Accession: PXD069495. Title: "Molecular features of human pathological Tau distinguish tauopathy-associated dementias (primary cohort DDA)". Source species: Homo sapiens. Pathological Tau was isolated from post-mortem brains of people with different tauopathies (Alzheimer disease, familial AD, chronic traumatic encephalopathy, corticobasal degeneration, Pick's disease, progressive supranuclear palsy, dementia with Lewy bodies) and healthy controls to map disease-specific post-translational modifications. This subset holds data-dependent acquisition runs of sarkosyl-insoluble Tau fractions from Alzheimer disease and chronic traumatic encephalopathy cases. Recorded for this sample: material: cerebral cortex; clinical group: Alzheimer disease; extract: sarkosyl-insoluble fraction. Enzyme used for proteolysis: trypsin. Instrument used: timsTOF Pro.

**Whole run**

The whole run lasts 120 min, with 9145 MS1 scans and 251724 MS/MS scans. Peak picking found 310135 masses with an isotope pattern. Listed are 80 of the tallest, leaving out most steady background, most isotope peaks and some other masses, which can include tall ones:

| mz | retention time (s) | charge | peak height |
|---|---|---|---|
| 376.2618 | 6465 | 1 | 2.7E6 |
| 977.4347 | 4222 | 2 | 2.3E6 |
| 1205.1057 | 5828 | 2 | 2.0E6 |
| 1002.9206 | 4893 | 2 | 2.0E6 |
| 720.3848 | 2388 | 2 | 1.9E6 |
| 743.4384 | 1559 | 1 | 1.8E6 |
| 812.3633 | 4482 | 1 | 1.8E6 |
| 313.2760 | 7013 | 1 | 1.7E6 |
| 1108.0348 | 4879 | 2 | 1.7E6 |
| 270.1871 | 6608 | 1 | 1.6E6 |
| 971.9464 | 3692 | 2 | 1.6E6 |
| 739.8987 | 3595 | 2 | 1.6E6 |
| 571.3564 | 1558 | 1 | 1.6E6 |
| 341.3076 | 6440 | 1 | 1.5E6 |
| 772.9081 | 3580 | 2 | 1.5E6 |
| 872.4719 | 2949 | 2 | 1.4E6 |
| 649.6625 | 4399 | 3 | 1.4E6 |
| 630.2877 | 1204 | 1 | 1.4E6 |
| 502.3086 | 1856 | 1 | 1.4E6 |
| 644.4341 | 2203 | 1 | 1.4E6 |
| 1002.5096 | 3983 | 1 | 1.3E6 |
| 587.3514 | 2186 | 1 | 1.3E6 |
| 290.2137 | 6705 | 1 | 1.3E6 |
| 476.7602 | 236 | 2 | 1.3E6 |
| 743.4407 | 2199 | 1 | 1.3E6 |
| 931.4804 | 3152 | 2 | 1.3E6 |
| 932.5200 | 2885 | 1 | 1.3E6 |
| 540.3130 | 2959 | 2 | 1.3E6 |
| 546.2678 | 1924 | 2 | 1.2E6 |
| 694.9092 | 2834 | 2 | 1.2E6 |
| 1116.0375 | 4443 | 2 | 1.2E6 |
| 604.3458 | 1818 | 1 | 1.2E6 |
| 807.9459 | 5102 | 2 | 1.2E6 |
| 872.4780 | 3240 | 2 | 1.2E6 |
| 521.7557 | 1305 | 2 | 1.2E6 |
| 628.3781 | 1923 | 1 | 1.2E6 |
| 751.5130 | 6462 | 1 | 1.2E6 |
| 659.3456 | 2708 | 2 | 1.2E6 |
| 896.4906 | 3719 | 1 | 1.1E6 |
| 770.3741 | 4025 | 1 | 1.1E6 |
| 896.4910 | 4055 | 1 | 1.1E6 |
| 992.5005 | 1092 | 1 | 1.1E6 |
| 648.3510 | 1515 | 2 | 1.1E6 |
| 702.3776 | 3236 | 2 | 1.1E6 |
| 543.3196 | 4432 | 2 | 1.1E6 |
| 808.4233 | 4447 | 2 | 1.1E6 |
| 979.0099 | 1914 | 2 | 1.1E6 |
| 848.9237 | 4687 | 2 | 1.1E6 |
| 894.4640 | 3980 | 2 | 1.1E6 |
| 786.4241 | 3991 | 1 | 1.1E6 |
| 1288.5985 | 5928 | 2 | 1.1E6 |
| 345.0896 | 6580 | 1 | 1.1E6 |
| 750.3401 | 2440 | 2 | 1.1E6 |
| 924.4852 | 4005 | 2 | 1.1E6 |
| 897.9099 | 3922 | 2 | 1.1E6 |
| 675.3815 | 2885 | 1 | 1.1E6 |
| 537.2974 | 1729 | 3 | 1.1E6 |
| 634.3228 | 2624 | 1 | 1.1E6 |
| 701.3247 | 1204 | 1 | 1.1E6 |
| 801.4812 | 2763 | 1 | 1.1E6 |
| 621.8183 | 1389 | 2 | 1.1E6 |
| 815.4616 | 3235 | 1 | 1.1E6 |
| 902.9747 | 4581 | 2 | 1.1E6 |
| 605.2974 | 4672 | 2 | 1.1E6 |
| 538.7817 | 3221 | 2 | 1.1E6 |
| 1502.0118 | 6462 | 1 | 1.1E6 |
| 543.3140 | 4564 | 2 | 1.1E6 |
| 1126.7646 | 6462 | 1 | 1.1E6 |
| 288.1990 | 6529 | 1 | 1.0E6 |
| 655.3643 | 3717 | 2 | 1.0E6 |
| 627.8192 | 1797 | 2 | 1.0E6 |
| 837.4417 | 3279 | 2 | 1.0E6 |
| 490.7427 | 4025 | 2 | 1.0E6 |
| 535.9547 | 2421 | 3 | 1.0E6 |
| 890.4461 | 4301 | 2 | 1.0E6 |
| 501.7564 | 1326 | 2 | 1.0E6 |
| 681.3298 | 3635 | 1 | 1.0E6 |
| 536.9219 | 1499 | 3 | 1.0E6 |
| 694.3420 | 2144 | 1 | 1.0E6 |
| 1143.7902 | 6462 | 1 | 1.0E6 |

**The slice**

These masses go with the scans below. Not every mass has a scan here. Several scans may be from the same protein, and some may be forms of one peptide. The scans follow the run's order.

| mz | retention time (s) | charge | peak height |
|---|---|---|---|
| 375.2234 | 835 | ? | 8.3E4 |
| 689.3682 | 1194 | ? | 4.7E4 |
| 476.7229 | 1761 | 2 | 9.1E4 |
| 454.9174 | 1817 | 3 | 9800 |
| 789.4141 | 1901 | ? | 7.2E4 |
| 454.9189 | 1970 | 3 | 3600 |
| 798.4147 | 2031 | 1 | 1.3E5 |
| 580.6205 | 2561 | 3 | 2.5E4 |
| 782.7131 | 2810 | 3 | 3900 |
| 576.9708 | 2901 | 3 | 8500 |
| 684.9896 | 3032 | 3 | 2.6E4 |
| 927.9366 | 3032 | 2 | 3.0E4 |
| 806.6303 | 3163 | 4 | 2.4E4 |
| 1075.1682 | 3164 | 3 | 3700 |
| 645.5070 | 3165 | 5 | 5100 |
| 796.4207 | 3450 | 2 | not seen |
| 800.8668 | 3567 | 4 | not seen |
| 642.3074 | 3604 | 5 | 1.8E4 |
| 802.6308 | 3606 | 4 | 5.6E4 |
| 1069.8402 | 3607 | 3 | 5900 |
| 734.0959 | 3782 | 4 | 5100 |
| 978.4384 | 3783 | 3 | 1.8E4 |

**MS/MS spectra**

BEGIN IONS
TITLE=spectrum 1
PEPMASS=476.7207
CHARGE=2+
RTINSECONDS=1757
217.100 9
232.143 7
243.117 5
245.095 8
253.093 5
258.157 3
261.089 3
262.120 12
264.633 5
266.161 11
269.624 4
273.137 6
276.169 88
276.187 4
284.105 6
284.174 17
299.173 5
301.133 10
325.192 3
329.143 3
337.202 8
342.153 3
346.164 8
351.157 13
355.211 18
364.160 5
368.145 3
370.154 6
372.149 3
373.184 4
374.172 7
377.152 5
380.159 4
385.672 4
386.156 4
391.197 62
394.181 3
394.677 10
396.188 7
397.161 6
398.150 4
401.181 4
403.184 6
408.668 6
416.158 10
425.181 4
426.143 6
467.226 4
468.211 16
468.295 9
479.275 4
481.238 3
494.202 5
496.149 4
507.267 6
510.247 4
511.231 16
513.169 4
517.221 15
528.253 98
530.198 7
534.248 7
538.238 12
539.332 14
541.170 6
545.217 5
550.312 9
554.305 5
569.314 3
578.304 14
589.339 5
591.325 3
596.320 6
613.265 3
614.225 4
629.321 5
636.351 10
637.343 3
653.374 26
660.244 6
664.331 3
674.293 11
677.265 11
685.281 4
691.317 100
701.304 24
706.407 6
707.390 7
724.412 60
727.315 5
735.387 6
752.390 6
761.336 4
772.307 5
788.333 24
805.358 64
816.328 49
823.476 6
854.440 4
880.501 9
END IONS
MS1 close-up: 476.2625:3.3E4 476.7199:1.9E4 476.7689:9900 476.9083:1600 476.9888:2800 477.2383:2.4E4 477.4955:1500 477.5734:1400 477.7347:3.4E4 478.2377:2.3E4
Plausible peptides:
- FNYHDTR (prob. 98%)
Fragment assignments:
691.32 y5
528.25 y4
276.17 y2
805.36 y6
391.20 y3
788.33 y6-NH3
468.21 precursor-NH3²⁺
511.23 y4-NH3
262.12 b2
674.29 y5-NH3
677.27 b5
394.68 y6-NH3²⁺
416.16 YHD internal
245.10 b2-NH3
346.16 y5²⁺
530.20 NYHD internal
374.17 y3-NH3
403.18 y6²⁺
660.24 b5-NH3
264.63 y4²⁺
545.22 b4-NH3
253.09 HD internal
373.18 y3-H2O
510.25 y4-H2O
425.18 b3
258.16 y2-H2O
394.18 y6-H2O²⁺

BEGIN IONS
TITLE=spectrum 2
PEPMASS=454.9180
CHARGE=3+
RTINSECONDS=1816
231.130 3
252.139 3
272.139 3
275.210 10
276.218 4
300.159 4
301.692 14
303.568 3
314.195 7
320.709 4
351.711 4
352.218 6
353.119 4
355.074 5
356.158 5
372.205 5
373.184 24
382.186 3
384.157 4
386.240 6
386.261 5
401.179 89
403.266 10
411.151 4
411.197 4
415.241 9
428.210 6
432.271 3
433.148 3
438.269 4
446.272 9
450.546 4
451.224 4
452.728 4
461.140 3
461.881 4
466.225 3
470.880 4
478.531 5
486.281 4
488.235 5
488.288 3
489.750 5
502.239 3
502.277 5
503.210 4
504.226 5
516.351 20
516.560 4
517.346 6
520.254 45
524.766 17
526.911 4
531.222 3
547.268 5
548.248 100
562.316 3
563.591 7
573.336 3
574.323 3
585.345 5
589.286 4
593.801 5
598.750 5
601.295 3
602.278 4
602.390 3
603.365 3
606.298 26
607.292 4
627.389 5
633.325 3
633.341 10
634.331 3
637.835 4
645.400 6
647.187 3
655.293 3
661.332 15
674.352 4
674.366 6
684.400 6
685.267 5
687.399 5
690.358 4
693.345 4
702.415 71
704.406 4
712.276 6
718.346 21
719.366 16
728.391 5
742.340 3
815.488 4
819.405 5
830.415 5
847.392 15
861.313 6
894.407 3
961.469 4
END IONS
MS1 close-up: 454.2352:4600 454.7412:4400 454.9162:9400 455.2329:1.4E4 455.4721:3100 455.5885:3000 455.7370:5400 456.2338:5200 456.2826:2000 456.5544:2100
Plausible peptides:
- RN(+0.98)EFLGELQKK (prob. 98%)
Fragment assignments:
548.25 b4
401.18 b3
702.42 y6
520.25 a4
373.18 a3
718.35 b6
516.35 y4
847.39 b7
661.33 b5
275.21 y2
403.27 y3
314.20 y5-H2O²⁺
684.40 y6-H2O
645.40 y5
386.24 y3-NH3
627.39 y5-H2O
819.41 a7
690.36 a6
815.49 y7
384.16 b3-NH3
351.71 y6²⁺
531.22 b4-NH3
272.14 b2

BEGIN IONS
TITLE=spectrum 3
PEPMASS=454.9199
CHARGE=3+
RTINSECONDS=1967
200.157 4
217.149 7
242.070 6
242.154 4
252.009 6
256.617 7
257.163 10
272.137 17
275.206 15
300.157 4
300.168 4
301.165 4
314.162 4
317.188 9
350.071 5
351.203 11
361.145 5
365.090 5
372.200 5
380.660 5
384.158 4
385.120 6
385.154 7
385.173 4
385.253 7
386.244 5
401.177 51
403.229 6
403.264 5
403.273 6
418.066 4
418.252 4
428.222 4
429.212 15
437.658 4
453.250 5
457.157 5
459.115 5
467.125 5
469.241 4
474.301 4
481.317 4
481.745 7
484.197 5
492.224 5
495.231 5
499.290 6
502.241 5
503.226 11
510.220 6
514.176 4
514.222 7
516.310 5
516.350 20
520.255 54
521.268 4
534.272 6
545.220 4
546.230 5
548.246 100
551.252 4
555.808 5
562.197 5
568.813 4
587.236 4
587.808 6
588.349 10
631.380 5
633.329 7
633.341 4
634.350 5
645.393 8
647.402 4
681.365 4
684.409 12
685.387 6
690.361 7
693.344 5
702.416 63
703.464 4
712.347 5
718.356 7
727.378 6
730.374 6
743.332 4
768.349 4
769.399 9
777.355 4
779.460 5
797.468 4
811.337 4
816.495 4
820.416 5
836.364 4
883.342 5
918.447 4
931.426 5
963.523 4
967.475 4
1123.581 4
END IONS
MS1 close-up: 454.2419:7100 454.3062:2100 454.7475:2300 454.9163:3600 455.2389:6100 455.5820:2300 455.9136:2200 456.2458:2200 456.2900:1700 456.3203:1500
The same precursor as scan 2, but 3 min later. The peaks in common include that scan's b3, b4, b6, y2, y3, y4, y5 and y6.
Plausible peptides:
- RN(+0.98)EFLGELQKK (prob. 99%)
Fragment assignments:
548.25 b4
702.42 y6
520.26 a4
401.18 b3
516.35 y4
272.14 b2
275.21 y2
684.41 y6-H2O
645.39 y5
718.36 b6
690.36 a6
385.25 y3-H2O
499.29 ELQK internal
685.39 y6-NH3
403.26 y3
386.24 y3-NH3
384.16 b3-NH3
300.16 LGE internal

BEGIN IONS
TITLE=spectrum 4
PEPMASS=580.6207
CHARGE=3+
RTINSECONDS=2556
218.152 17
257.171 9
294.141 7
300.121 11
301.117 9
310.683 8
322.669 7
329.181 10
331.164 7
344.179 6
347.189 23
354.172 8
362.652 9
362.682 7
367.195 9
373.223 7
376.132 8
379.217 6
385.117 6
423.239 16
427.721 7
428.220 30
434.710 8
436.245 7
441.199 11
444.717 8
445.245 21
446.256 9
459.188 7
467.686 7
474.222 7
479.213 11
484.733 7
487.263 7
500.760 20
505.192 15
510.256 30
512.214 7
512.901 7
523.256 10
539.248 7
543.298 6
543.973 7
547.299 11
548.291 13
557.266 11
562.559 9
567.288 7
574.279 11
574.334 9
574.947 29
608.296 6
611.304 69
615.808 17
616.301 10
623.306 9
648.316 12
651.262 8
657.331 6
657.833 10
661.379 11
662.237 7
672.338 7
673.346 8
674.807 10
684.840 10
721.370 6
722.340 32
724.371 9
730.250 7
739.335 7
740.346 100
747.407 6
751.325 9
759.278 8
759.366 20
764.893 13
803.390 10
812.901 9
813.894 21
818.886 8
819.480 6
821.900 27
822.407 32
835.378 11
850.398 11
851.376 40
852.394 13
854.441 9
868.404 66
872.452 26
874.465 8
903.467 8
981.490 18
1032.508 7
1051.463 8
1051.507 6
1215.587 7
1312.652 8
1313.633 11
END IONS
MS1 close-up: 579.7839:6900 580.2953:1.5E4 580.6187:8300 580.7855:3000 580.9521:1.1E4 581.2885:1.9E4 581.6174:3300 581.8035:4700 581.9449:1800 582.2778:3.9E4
Plausible peptides:
- PDSKPFSLQETYEAK (prob. 99%)
Fragment assignments:
740.35 y6
611.30 y5
868.40 y7
851.38 y7-NH3
722.34 y6-H2O
822.41 y14²⁺ isotope
428.22 b4
510.26 y4
574.95 precursor-NH3³⁺
821.90 y14²⁺
872.45 b8
347.19 y3
445.25 PFSL internal
500.76 b9²⁺
759.37 b7
981.49 y8
615.81 b11²⁺
218.15 y2
648.32 y11-NH3²⁺
300.12 b3
850.40 y7-H2O
329.18 y3-H2O
854.44 b8-H2O
812.90 y14-H2O²⁺
1312.65 y11
434.71 y7²⁺
331.16 DSK internal
427.72 b8-H2O²⁺
373.22 KPF internal
672.34 b6
1215.59 y10
608.30 y10²⁺
1051.51 y9-NH3

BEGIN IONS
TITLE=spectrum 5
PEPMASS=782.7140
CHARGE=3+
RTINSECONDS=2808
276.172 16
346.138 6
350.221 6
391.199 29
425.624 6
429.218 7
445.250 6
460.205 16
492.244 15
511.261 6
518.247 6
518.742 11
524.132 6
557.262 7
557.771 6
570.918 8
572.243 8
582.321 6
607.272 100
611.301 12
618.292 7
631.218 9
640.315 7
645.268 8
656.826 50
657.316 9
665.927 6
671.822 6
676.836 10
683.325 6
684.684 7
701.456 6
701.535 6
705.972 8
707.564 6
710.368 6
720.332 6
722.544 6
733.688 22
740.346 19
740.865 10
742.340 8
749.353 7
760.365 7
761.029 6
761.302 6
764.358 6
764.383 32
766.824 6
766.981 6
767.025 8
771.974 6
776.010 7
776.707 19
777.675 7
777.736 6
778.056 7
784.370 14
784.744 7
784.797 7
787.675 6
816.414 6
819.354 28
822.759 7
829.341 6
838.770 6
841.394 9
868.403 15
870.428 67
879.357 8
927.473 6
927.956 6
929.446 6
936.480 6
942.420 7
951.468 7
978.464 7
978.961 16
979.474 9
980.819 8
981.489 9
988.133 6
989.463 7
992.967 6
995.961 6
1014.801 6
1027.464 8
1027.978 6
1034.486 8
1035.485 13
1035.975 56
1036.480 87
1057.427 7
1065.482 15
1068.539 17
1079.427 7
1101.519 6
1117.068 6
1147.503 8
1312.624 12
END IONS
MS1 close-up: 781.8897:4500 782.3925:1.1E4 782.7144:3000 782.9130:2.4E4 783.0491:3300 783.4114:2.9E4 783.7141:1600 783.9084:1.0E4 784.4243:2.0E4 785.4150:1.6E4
Relative to scan 4, the neutral mass is about 606.28 Da heavier. Shared peaks include that scan's y5, y6, y7, y8 and y11. Moved by the same mass: scan 4's b4 to 1034.49 (b9 here).
Plausible peptides:
- FKDTDPDSKPFSLQETYEAK (prob. 99%)
Fragment assignments:
607.27 b5
1036.48 y18²⁺ isotope
870.43 y15²⁺
1035.98 y18²⁺
656.83 y11²⁺
764.38 y13²⁺
391.20 b3
819.35 b7
733.69 y19³⁺
776.71 precursor-H2O³⁺
740.35 y6
1068.54 y9
276.17 b2
460.21 KDTD internal
868.40 y7
492.24 b4
611.30 y5
1312.62 y11
981.49 y8
1027.46 y18-NH3²⁺
1034.49 b9
557.26 b10-H2O²⁺
978.46 y17²⁺
683.33 b12²⁺
927.96 y16²⁺

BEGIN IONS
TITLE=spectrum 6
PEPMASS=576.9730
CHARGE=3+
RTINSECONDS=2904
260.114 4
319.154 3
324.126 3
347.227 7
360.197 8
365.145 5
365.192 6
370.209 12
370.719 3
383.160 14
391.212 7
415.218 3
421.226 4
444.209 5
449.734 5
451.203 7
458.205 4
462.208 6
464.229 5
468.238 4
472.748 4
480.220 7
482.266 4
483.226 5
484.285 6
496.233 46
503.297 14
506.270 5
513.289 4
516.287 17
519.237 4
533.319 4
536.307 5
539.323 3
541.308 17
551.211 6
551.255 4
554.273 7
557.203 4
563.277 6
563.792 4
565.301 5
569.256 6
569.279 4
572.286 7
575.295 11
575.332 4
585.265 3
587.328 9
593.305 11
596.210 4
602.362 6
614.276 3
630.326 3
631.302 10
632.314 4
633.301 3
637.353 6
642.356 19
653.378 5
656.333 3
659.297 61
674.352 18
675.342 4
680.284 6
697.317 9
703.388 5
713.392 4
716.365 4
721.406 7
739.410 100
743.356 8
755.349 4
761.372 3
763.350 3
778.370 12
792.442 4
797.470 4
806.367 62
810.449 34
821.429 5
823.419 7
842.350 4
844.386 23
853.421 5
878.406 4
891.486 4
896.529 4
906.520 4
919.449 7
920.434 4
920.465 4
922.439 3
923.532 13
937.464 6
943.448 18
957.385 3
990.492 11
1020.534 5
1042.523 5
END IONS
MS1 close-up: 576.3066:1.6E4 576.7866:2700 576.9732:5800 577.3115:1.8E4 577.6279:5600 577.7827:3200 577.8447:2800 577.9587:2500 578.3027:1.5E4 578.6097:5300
Plausible peptides:
- HAC(+71.04)LYFIAPTGHSLK (prob. 99%)
Fragment assignments:
739.41 y7
806.37 b6
659.30 b5
496.23 b4
810.45 y8
642.36 y6
541.31 y5
923.53 y9
370.21 y7²⁺
778.37 a6
990.49 b8
593.31 PTGHSL internal
631.30 a5
721.41 y7-H2O
451.20 C(+71.04)LY internal
919.45 b7
480.22 PTGHS internal
347.23 y3
484.29 y4
365.15 b3-H2O
792.44 y8-H2O
468.24 a4

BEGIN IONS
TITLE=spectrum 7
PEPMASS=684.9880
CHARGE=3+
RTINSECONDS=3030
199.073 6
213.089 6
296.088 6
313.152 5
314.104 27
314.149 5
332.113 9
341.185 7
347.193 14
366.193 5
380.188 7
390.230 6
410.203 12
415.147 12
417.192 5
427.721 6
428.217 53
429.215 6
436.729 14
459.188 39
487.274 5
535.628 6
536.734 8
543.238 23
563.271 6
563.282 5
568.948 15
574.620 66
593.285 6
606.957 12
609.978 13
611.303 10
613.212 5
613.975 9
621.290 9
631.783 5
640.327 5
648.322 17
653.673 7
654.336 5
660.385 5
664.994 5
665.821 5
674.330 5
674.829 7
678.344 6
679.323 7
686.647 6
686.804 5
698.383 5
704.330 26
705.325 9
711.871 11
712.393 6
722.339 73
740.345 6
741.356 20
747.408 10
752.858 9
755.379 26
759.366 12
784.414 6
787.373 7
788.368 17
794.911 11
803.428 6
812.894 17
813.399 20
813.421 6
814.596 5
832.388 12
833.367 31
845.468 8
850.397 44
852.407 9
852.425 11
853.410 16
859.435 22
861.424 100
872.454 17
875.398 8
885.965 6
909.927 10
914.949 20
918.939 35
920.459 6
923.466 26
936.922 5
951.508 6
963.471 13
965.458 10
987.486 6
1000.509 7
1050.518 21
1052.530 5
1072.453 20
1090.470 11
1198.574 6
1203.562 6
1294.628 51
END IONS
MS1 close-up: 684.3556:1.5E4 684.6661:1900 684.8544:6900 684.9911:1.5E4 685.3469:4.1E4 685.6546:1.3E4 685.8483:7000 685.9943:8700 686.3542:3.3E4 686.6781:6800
Plausible peptides:
- DTDPDSKPFSLQE(-18.01)TYEAK (prob. 65%)
- DTDPDSKPFSLQET(-18.01)YEAK (prob. 25%)
The doubt is over which residue is modified.
Fragment assignments (best match):
861.42 y15²⁺
722.34 y6
574.62 y15³⁺
428.22 PDSK internal
1294.63 y11
850.40 y7
918.94 y16²⁺
833.37 y7-NH3
314.10 b3-H2O
755.38 y13²⁺
704.33 y6-H2O
1050.52 y9
1072.45 b10-H2O
813.40 y14²⁺ isotope
812.89 y14²⁺
347.19 y3
963.47 y8
415.15 DPDS internal
832.39 y7-H2O
852.43 y15-H2O²⁺
711.87 y12²⁺
1090.47 b10
909.93 y16-H2O²⁺
611.30 y5
332.11 b3
536.73 b10-H2O²⁺
679.32 precursor-NH3³⁺
199.07 b2-H2O
1203.56 b11
593.29 y5-H2O
213.09 DP internal
417.19 y7-NH3²⁺
613.21 b6-H2O

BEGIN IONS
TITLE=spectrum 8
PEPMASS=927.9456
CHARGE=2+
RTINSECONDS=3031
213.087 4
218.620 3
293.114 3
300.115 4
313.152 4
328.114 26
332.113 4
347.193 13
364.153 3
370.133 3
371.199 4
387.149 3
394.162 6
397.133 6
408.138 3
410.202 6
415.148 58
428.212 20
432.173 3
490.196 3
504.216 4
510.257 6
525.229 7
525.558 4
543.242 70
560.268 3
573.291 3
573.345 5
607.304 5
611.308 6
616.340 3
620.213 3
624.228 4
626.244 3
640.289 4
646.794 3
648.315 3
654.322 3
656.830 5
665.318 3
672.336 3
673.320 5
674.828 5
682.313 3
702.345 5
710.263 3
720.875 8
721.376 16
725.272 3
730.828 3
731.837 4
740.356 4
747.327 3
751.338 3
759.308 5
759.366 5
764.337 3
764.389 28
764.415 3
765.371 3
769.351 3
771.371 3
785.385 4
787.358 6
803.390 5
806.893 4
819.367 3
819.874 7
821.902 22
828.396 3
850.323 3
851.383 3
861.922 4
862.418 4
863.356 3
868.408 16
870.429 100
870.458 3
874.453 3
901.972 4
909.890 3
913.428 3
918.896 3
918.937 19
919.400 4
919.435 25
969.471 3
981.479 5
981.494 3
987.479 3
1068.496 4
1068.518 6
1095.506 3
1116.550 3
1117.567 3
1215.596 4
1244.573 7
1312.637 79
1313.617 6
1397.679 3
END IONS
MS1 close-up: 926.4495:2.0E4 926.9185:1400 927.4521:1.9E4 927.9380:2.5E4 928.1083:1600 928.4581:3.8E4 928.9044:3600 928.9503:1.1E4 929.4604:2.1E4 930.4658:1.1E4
Against scan 4, this peptide measures about 115.04 Da heavier. Shared peaks include that scan's y4, y5, y6, y7, y8, y10, y11 and y14²⁺. Shifted by that mass, divided by the ion's charge: that scan's b3 to 415.15 (b4 here), b6 to 787.36 (b7 here), b8 to 987.48 (b9 here), b11²⁺ to 673.32 (b12²⁺ here).
Plausible peptides:
- DPDSKPFSLQETYEAK (prob. 99%)
Fragment assignments:
870.43 y15²⁺
1312.64 y11
543.24 b5
415.15 b4
764.39 y13²⁺
328.11 b3
919.44 precursor-NH3²⁺
821.90 y14²⁺
428.21 PDSK internal
918.94 precursor-H2O²⁺
868.41 y7
347.19 y3
720.88 y12²⁺
525.23 b5-H2O
1244.57 b11
397.13 b4-H2O
510.26 y4
394.16 ETY internal
787.36 b7
1068.52 y9
611.31 y5
656.83 y11²⁺
673.32 b12²⁺
702.35 PFSLQE internal
759.37 a7
862.42 y15-NH3²⁺ isotope
740.36 y6
1215.60 y10
213.09 b2
300.12 a3
861.92 y15-NH3²⁺
640.29 b6
364.15 YEA internal
648.32 y11-NH3²⁺
851.38 y7-NH3
672.34 PDSKPF internal
387.15 a4
981.49 y8
769.35 b7-H2O
819.37 b14²⁺
987.48 b9
293.11 YE internal
969.47 b9-H2O

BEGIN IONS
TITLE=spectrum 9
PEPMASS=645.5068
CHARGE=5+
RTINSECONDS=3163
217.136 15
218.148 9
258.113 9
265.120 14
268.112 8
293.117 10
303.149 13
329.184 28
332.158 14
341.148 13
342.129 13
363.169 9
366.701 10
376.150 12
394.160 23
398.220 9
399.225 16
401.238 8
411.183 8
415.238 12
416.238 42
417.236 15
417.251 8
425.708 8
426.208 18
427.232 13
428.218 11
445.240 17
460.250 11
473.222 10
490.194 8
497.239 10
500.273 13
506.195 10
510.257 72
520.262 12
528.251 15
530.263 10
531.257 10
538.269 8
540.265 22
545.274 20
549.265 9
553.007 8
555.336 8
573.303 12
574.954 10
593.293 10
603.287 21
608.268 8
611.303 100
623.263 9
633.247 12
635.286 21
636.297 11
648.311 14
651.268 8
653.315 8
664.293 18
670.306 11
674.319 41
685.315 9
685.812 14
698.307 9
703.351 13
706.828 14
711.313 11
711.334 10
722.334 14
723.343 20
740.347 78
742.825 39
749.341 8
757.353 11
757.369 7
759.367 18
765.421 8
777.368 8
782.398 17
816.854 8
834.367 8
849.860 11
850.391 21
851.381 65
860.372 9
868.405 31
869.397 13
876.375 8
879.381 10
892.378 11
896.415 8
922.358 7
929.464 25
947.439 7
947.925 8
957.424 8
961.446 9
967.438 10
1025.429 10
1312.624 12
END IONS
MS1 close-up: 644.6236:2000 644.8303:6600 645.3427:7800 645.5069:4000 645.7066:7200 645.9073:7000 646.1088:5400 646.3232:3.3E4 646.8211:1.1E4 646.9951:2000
Compared with scan 5, this peptide measures about 877.38 Da heavier. Shared peaks include that scan's y5, y6 and y7.
Plausible peptides:
- C(+71.04)KLEEM(+15.99)GFKDTDPDSKPFSLQETYEAK (prob. 99%)
Fragment assignments:
611.30 y5
740.35 y6
510.26 y4
851.38 y7-NH3
416.24 b3
674.32 b5
742.83 b12²⁺
868.41 y7
329.18 y3-H2O
394.16 ETY internal
850.39 y7-H2O
545.27 b4
528.25 b4-NH3
265.12 TY internal
722.33 y6-H2O
648.31 y11-NH3²⁺
332.16 PFS internal
685.81 b11²⁺ isotope
303.15 b2
500.27 KLEE internal
376.15 ETY-H2O internal
573.30 PFSLQ internal
428.22 PDSK internal
892.38 b15²⁺
757.35 b6-CH4SO
670.31 b17³⁺
593.29 y5-H2O
1025.43 b8
860.37 b7-H2O
218.15 y2
961.45 b8-CH4SO
398.22 b3-H2O
685.32 b11²⁺
411.18 b6²⁺
425.71 y7-H2O²⁺
947.93 b16-NH3²⁺
Probable second peptide in the scan: FSQFLETEYK, 2+, precursor 646.32. Ions: b3 363.17, y4 540.27, y6 782.40, y7 929.46

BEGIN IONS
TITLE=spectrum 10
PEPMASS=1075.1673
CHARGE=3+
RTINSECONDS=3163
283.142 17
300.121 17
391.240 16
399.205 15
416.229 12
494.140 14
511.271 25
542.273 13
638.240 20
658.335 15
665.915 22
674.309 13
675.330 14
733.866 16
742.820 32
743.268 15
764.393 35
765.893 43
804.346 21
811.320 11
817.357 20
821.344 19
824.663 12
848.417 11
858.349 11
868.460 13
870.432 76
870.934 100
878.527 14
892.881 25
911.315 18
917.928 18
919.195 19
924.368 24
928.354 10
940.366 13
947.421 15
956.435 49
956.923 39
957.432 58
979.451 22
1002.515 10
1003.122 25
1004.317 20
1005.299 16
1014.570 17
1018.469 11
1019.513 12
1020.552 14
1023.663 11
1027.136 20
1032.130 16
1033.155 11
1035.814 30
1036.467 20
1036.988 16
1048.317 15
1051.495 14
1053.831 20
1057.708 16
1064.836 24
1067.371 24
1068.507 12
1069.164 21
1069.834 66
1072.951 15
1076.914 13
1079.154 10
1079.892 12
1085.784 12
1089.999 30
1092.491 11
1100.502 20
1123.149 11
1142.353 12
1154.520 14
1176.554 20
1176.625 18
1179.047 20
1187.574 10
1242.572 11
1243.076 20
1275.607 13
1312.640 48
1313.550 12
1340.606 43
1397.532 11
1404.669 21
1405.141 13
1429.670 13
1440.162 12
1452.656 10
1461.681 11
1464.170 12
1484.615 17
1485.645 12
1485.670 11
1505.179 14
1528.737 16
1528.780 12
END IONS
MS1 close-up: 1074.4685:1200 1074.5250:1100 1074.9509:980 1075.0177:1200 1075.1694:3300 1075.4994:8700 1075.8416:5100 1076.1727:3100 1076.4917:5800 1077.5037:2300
The same neutral mass as scan 9, at another charge and at about the same time. Recurring here: scan 9's b3, b5 and b12²⁺.
Plausible peptides:
- C(+71.04)KLEEM(+15.99)GFKDTDPDSKPFSLQETYEAK (prob. 90%)
Fragment assignments:
870.93 y15²⁺ isotope
870.43 y15²⁺
956.44 b16²⁺
1312.64 y11
764.39 y13²⁺
742.82 b12²⁺
1069.16 precursor-H2O³⁺
1053.83 precursor-CH4SO³⁺
1243.08 b21²⁺ isotope
821.34 b6
1484.62 b12
399.21 b3-NH3
947.42 b16-H2O²⁺
1051.50 y9-NH3
674.31 b5
1275.61 y22²⁺
1068.51 y9
416.23 b3
1242.57 b21²⁺
1452.66 y25-NH3²⁺

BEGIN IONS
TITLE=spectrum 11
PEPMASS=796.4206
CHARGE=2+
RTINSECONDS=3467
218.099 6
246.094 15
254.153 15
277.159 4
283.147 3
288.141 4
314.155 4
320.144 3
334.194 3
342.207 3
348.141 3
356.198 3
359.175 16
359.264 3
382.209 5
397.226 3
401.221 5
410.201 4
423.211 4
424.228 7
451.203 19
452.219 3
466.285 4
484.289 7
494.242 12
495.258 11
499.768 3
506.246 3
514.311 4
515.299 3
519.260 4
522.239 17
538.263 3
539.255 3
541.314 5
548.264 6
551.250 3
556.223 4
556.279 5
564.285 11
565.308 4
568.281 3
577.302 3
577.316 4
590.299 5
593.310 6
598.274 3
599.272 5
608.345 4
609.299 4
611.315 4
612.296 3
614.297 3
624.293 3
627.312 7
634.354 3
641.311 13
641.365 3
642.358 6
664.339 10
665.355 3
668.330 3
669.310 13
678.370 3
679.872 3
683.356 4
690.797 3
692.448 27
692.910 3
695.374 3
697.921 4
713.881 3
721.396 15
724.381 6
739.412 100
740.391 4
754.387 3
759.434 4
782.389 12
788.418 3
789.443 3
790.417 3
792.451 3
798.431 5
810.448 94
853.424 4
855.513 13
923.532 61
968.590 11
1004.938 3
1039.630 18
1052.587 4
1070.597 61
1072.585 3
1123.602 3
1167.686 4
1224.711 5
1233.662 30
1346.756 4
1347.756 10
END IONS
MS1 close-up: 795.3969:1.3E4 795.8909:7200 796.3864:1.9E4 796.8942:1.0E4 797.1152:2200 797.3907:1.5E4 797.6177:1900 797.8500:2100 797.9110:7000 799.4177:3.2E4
Compared with scan 6, this peptide measures about 137.07 Da lighter. The peaks in common include scan 6's y4, y5, y6, y7, y8 and y9. Moved by the same mass: scan 6's b5 to 522.24 (b4 here), b6 to 669.31 (b5 here), b7 to 782.39 (b6 here), b8 to 853.42 (b7 here).
Plausible peptides:
- AC(+71.04)LYFIAPTGHSLK (prob. 99%)
Fragment assignments:
739.41 y7
810.45 y8
923.53 y9
1070.60 y10
1233.66 y11
451.20 C(+71.04)LY internal
522.24 b4
359.18 b3
721.40 y7-H2O
246.09 b2
641.31 a5
669.31 b5
782.39 b6
494.24 a4
495.26 YFIA internal
484.29 y4
218.10 a2
642.36 y6
541.31 y5
1052.59 y10-H2O
853.42 b7
1346.76 y12
614.30 b11-H2O²⁺
598.27 C(+71.04)LYF internal

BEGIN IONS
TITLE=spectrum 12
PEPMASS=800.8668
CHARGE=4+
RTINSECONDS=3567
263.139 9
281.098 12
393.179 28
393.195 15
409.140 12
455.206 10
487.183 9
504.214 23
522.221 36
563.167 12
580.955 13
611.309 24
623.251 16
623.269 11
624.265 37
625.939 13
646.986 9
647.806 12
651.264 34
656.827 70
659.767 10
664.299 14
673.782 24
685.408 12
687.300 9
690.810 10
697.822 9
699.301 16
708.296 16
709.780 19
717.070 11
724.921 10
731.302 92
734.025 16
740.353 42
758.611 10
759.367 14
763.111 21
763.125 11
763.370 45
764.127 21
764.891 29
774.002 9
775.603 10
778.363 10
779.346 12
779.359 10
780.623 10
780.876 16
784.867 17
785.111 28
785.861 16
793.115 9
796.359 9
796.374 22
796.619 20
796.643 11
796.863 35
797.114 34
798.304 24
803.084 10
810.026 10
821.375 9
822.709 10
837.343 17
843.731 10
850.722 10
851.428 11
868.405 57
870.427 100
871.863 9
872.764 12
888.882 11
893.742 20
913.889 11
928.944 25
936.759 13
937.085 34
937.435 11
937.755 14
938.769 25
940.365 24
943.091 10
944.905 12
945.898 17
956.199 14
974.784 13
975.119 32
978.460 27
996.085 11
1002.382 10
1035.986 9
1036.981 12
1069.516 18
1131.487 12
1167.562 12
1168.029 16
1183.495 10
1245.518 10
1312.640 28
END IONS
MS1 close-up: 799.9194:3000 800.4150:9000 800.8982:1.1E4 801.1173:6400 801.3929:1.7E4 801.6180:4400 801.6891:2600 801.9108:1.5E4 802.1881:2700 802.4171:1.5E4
Against scan 10, this peptide measures about 23.04 Da lighter. The peaks in common include that scan's y11 and y15²⁺. Moved by the same mass, divided by the ion's charge: scan 10's b3 to 393.18, b5 to 651.26, b6 to 798.30, b12²⁺ to 731.30, b16²⁺ to 944.91.
Plausible peptides:
- C(+47.98)KLEEM(+15.99)GFKDTDPDSKPFSLQETYEAK (prob. 85%)
Fragment assignments:
870.43 y15²⁺
731.30 b12²⁺
656.83 y11²⁺
868.41 y7
740.35 y6
522.22 b4
796.86 precursor-NH3⁴⁺ isotope
651.26 b5
797.11 precursor-NH3⁴⁺ 2nd isotope
937.09 y24³⁺ isotope
1312.64 y11
393.18 b3
978.46 y17²⁺
798.30 b6
673.78 b11²⁺
611.31 y5
504.21 b4-H2O
763.11 y26⁴⁺
893.74 y23³⁺
796.62 precursor-NH3⁴⁺
784.87 precursor-CH4SO⁴⁺
837.34 b14²⁺
936.76 y24³⁺
944.91 b16²⁺
623.27 b10²⁺
1245.52 b10
850.72 y22³⁺
778.36 b20³⁺
1002.38 b8
1035.99 y18²⁺
871.86 b15-H2O²⁺
796.36 precursor-H2O⁴⁺

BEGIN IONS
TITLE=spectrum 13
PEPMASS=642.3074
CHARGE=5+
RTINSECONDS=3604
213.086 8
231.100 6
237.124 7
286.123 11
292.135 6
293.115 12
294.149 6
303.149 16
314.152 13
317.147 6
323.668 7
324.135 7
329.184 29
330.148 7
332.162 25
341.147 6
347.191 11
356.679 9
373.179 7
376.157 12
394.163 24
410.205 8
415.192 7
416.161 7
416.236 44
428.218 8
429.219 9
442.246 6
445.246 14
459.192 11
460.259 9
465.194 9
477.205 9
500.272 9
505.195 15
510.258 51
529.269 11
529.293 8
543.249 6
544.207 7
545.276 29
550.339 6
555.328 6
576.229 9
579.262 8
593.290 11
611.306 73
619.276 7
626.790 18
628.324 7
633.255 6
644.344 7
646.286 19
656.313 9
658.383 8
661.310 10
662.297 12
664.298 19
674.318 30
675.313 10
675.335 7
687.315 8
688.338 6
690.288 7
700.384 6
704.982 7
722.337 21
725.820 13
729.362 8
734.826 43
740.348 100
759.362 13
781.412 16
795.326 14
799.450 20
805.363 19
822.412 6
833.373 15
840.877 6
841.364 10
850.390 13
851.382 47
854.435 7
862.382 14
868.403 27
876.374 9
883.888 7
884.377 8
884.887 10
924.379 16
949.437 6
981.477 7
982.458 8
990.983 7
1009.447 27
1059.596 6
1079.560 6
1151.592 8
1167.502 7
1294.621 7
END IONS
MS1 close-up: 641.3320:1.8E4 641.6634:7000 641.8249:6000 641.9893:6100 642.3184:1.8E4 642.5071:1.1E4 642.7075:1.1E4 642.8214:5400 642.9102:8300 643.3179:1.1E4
Relative to scan 10, the neutral mass is about 15.98 Da lighter. Shared peaks include scan 10's b3 and b5. Shifted by that mass, divided by the ion's charge: scan 10's b6 to 805.36, b12²⁺ to 734.83.
Plausible peptides:
- C(+71.04)KLEEMGFKDTDPDSKPFSLQETYEAK (prob. 99%)
Fragment assignments:
740.35 y6
611.31 y5
510.26 y4
851.38 y7-NH3
416.24 b3
734.83 b12²⁺
674.32 b5
545.28 b4
329.18 y3-H2O
868.40 y7
1009.45 b8
332.16 PFS internal
394.16 ETY internal
722.34 y6-H2O
805.36 b6
626.79 b10²⁺
303.15 b2
862.38 b7
445.25 PFSL internal
314.15 PFS-H2O internal
850.39 y7-H2O
725.82 b12-H2O²⁺
293.12 YE internal
347.19 y3
286.12 b2-NH3
593.29 y5-H2O
500.27 KLEE internal
460.26 SKPF internal
656.31 b5-H2O
428.22 PDSK internal
213.09 DP internal
884.38 b15²⁺
981.48 y8
1294.62 y11-H2O
840.88 b14²⁺

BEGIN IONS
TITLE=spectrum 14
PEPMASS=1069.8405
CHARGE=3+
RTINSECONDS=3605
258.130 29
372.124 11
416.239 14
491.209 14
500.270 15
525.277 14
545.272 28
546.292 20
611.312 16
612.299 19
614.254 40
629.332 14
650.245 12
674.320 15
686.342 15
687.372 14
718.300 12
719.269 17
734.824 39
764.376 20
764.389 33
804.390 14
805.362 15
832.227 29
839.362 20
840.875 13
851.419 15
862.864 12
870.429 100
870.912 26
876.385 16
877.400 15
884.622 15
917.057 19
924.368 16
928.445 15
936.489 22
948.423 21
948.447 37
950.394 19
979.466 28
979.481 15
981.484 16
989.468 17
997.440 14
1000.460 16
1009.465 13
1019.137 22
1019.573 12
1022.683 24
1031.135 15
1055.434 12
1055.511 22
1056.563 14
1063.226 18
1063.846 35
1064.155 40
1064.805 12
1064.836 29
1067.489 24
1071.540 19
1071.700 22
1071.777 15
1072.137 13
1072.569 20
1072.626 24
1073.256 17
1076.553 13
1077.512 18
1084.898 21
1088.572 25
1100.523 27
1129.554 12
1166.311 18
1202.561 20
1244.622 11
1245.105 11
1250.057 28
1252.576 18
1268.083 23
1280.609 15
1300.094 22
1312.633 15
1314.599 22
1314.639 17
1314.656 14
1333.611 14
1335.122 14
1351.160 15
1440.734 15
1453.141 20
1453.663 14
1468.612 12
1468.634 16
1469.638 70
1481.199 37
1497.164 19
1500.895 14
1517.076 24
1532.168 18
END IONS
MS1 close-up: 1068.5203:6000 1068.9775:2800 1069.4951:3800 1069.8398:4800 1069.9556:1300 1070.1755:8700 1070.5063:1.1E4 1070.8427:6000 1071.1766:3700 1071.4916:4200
The same neutral mass as scan 13, at another charge and at about the same time. Shared peaks include that scan's b4, b5, b6, b8, b12²⁺, b14²⁺, y5 and y8.
Plausible peptides:
- C(+71.04)KLEEMGFKDTDPDSKPFSLQETYEAK (prob. 90%)
Fragment assignments:
870.43 y15²⁺
1064.16 precursor-NH3³⁺
734.82 b12²⁺
1063.85 precursor-H2O³⁺
764.39 y13²⁺
545.27 b4
948.42 b16²⁺
1252.58 b10
1468.63 b12
611.31 y5
981.48 y8
1312.63 y11
500.27 KLEE internal
1440.73 y12
674.32 b5
805.36 b6
416.24 b3
840.88 b14²⁺
1009.47 b8

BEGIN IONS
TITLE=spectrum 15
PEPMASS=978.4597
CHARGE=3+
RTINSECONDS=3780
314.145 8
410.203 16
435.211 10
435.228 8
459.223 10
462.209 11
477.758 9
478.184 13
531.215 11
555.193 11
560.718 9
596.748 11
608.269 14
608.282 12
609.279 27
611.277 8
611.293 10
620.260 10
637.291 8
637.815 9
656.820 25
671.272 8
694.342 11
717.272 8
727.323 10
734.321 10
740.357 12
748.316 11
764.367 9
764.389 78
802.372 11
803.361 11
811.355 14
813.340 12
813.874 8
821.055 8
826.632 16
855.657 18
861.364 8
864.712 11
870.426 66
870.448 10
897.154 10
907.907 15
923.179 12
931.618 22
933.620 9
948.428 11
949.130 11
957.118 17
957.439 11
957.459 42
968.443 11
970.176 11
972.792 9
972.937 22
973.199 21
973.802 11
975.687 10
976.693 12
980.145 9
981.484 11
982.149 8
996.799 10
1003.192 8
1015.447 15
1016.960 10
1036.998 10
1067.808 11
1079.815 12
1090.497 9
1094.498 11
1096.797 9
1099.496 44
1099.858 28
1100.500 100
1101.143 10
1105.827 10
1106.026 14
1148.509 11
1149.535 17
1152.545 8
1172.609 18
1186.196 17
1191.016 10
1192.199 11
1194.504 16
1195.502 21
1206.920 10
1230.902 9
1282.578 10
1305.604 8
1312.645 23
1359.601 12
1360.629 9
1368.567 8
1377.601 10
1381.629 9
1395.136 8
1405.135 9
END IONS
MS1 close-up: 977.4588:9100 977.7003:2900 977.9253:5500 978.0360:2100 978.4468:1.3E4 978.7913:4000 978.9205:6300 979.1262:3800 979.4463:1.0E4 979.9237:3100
Plausible peptides:
- (+27.99)-LEEMGFKDTDPDSKPFSLQETYEAK (prob. 30%)
Fragment assignments:
764.39 y13²⁺
870.43 y15²⁺
656.82 y11²⁺
1312.65 y11
1195.50 b10 isotope
1194.50 b10
811.36 b14²⁺
740.36 y6
981.48 y8
531.22 b4
611.29 y5
972.79 precursor-NH3³⁺

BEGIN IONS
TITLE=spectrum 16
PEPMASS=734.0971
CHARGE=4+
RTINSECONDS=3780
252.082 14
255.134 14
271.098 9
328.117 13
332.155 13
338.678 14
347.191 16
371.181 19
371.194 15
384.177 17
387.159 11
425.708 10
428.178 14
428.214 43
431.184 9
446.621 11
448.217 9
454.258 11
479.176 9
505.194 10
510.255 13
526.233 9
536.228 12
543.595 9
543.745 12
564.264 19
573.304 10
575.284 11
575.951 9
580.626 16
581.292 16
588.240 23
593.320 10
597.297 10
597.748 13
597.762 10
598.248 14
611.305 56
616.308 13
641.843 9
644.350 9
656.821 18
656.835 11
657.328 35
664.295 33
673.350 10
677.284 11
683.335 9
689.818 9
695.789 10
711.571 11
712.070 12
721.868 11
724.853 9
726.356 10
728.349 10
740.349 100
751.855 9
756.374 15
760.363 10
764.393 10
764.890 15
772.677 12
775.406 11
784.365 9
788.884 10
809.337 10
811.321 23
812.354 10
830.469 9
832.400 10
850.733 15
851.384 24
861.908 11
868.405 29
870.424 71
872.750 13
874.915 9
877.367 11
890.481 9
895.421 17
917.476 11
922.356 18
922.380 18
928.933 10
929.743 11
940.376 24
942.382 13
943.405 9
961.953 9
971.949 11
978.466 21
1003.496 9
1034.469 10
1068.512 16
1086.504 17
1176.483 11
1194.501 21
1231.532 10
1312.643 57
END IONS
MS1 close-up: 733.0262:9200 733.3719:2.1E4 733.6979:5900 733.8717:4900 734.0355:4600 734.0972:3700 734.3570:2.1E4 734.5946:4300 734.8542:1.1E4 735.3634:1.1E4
Compared with scan 14, the neutral mass is about 274.14 Da lighter. Recurring here: that scan's y5, y11, y13²⁺ and y15²⁺. Shifted by that mass, divided by the ion's charge: that scan's b12 to 1194.50 (b10 here), b12²⁺ to 597.75 (b10²⁺ here).
Plausible peptides:
- (+27.99)-LEEMGFKDTDPDSKPFSLQETYEAK (prob. 70%)
Fragment assignments:
740.35 y6
870.42 y15²⁺
1312.64 y11
611.31 y5
428.21 PDSK internal
868.41 y7
851.38 y7-NH3
588.24 b5
978.47 y17²⁺
1194.50 b10
656.82 y11²⁺
580.63 y15³⁺
1068.51 y9
347.19 y3
371.19 LQE internal
764.89 y13²⁺ isotope
598.25 b10²⁺ isotope
510.26 y4
597.75 b10²⁺
861.91 y15-NH3²⁺
1176.48 b10-H2O
929.74 b24³⁺
425.71 y7-H2O²⁺
573.30 PFSLQ internal
764.39 y13²⁺
448.22 GFKD internal

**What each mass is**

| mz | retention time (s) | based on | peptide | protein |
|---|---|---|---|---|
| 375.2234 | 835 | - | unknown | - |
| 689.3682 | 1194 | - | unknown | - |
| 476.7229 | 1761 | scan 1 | FNYHDTR | SEPTIN11 |
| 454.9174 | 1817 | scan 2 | RN(+0.98)EFLGELQKK | SEPTIN11 (or a close relative) |
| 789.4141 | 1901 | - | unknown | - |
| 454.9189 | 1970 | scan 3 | RN(+0.98)EFLGELQKK | SEPTIN11 (or a close relative) |
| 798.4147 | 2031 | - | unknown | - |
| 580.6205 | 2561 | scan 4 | PDSKPFSLQETYEAK | SEPTIN11 (or a close relative) |
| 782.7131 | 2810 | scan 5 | FKDTDPDSKPFSLQETYEAK | SEPTIN11 (or a close relative) |
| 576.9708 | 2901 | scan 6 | HAC(+71.04)LYFIAPTGHSLK | SEPTIN11 |
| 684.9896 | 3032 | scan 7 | DTDPDSKPFSLQE(-18.01)TYEAK (site uncertain) | SEPTIN11 (or a close relative) |
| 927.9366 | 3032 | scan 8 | DPDSKPFSLQETYEAK | SEPTIN11 (or a close relative) |
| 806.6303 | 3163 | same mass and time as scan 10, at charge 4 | C(+71.04)KLEEM(+15.99)GFKDTDPDSKPFSLQETYEAK | SEPTIN11 (or a close relative) |
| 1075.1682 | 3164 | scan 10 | C(+71.04)KLEEM(+15.99)GFKDTDPDSKPFSLQETYEAK | SEPTIN11 (or a close relative) |
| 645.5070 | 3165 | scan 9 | C(+71.04)KLEEM(+15.99)GFKDTDPDSKPFSLQETYEAK | SEPTIN11 (or a close relative) |
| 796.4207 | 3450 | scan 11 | AC(+71.04)LYFIAPTGHSLK | SEPTIN11 |
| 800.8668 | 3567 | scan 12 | C(+47.98)KLEEM(+15.99)GFKDTDPDSKPFSLQETYEAK | SEPTIN11 (or a close relative) |
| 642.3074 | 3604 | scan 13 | C(+71.04)KLEEMGFKDTDPDSKPFSLQETYEAK | SEPTIN11 (or a close relative) |
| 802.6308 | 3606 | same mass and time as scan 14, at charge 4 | C(+71.04)KLEEMGFKDTDPDSKPFSLQETYEAK | SEPTIN11 (or a close relative) |
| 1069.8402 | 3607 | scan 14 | C(+71.04)KLEEMGFKDTDPDSKPFSLQETYEAK | SEPTIN11 (or a close relative) |
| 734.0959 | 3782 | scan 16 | (+27.99)-LEEMGFKDTDPDSKPFSLQETYEAK (uncertain) | SEPTIN11 (or a close relative), if the peptide is right |
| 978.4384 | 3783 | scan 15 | (+27.99)-LEEMGFKDTDPDSKPFSLQETYEAK (only a guess) | SEPTIN11 (or a close relative), if the peptide is right |

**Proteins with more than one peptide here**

- Scans 1, 2, 3, 4, 5, 6, 7, 8, 9, 10, 11, 12, 13 and 14: 9 peptides of Septin-11 (SEPTIN11, Q9NVA2). These scans cover residues 140-146, 148-162 and 300-337 of its 429 residues. 6 of the peptides could also come from a close relative. Scans 15 and 16 may belong here too.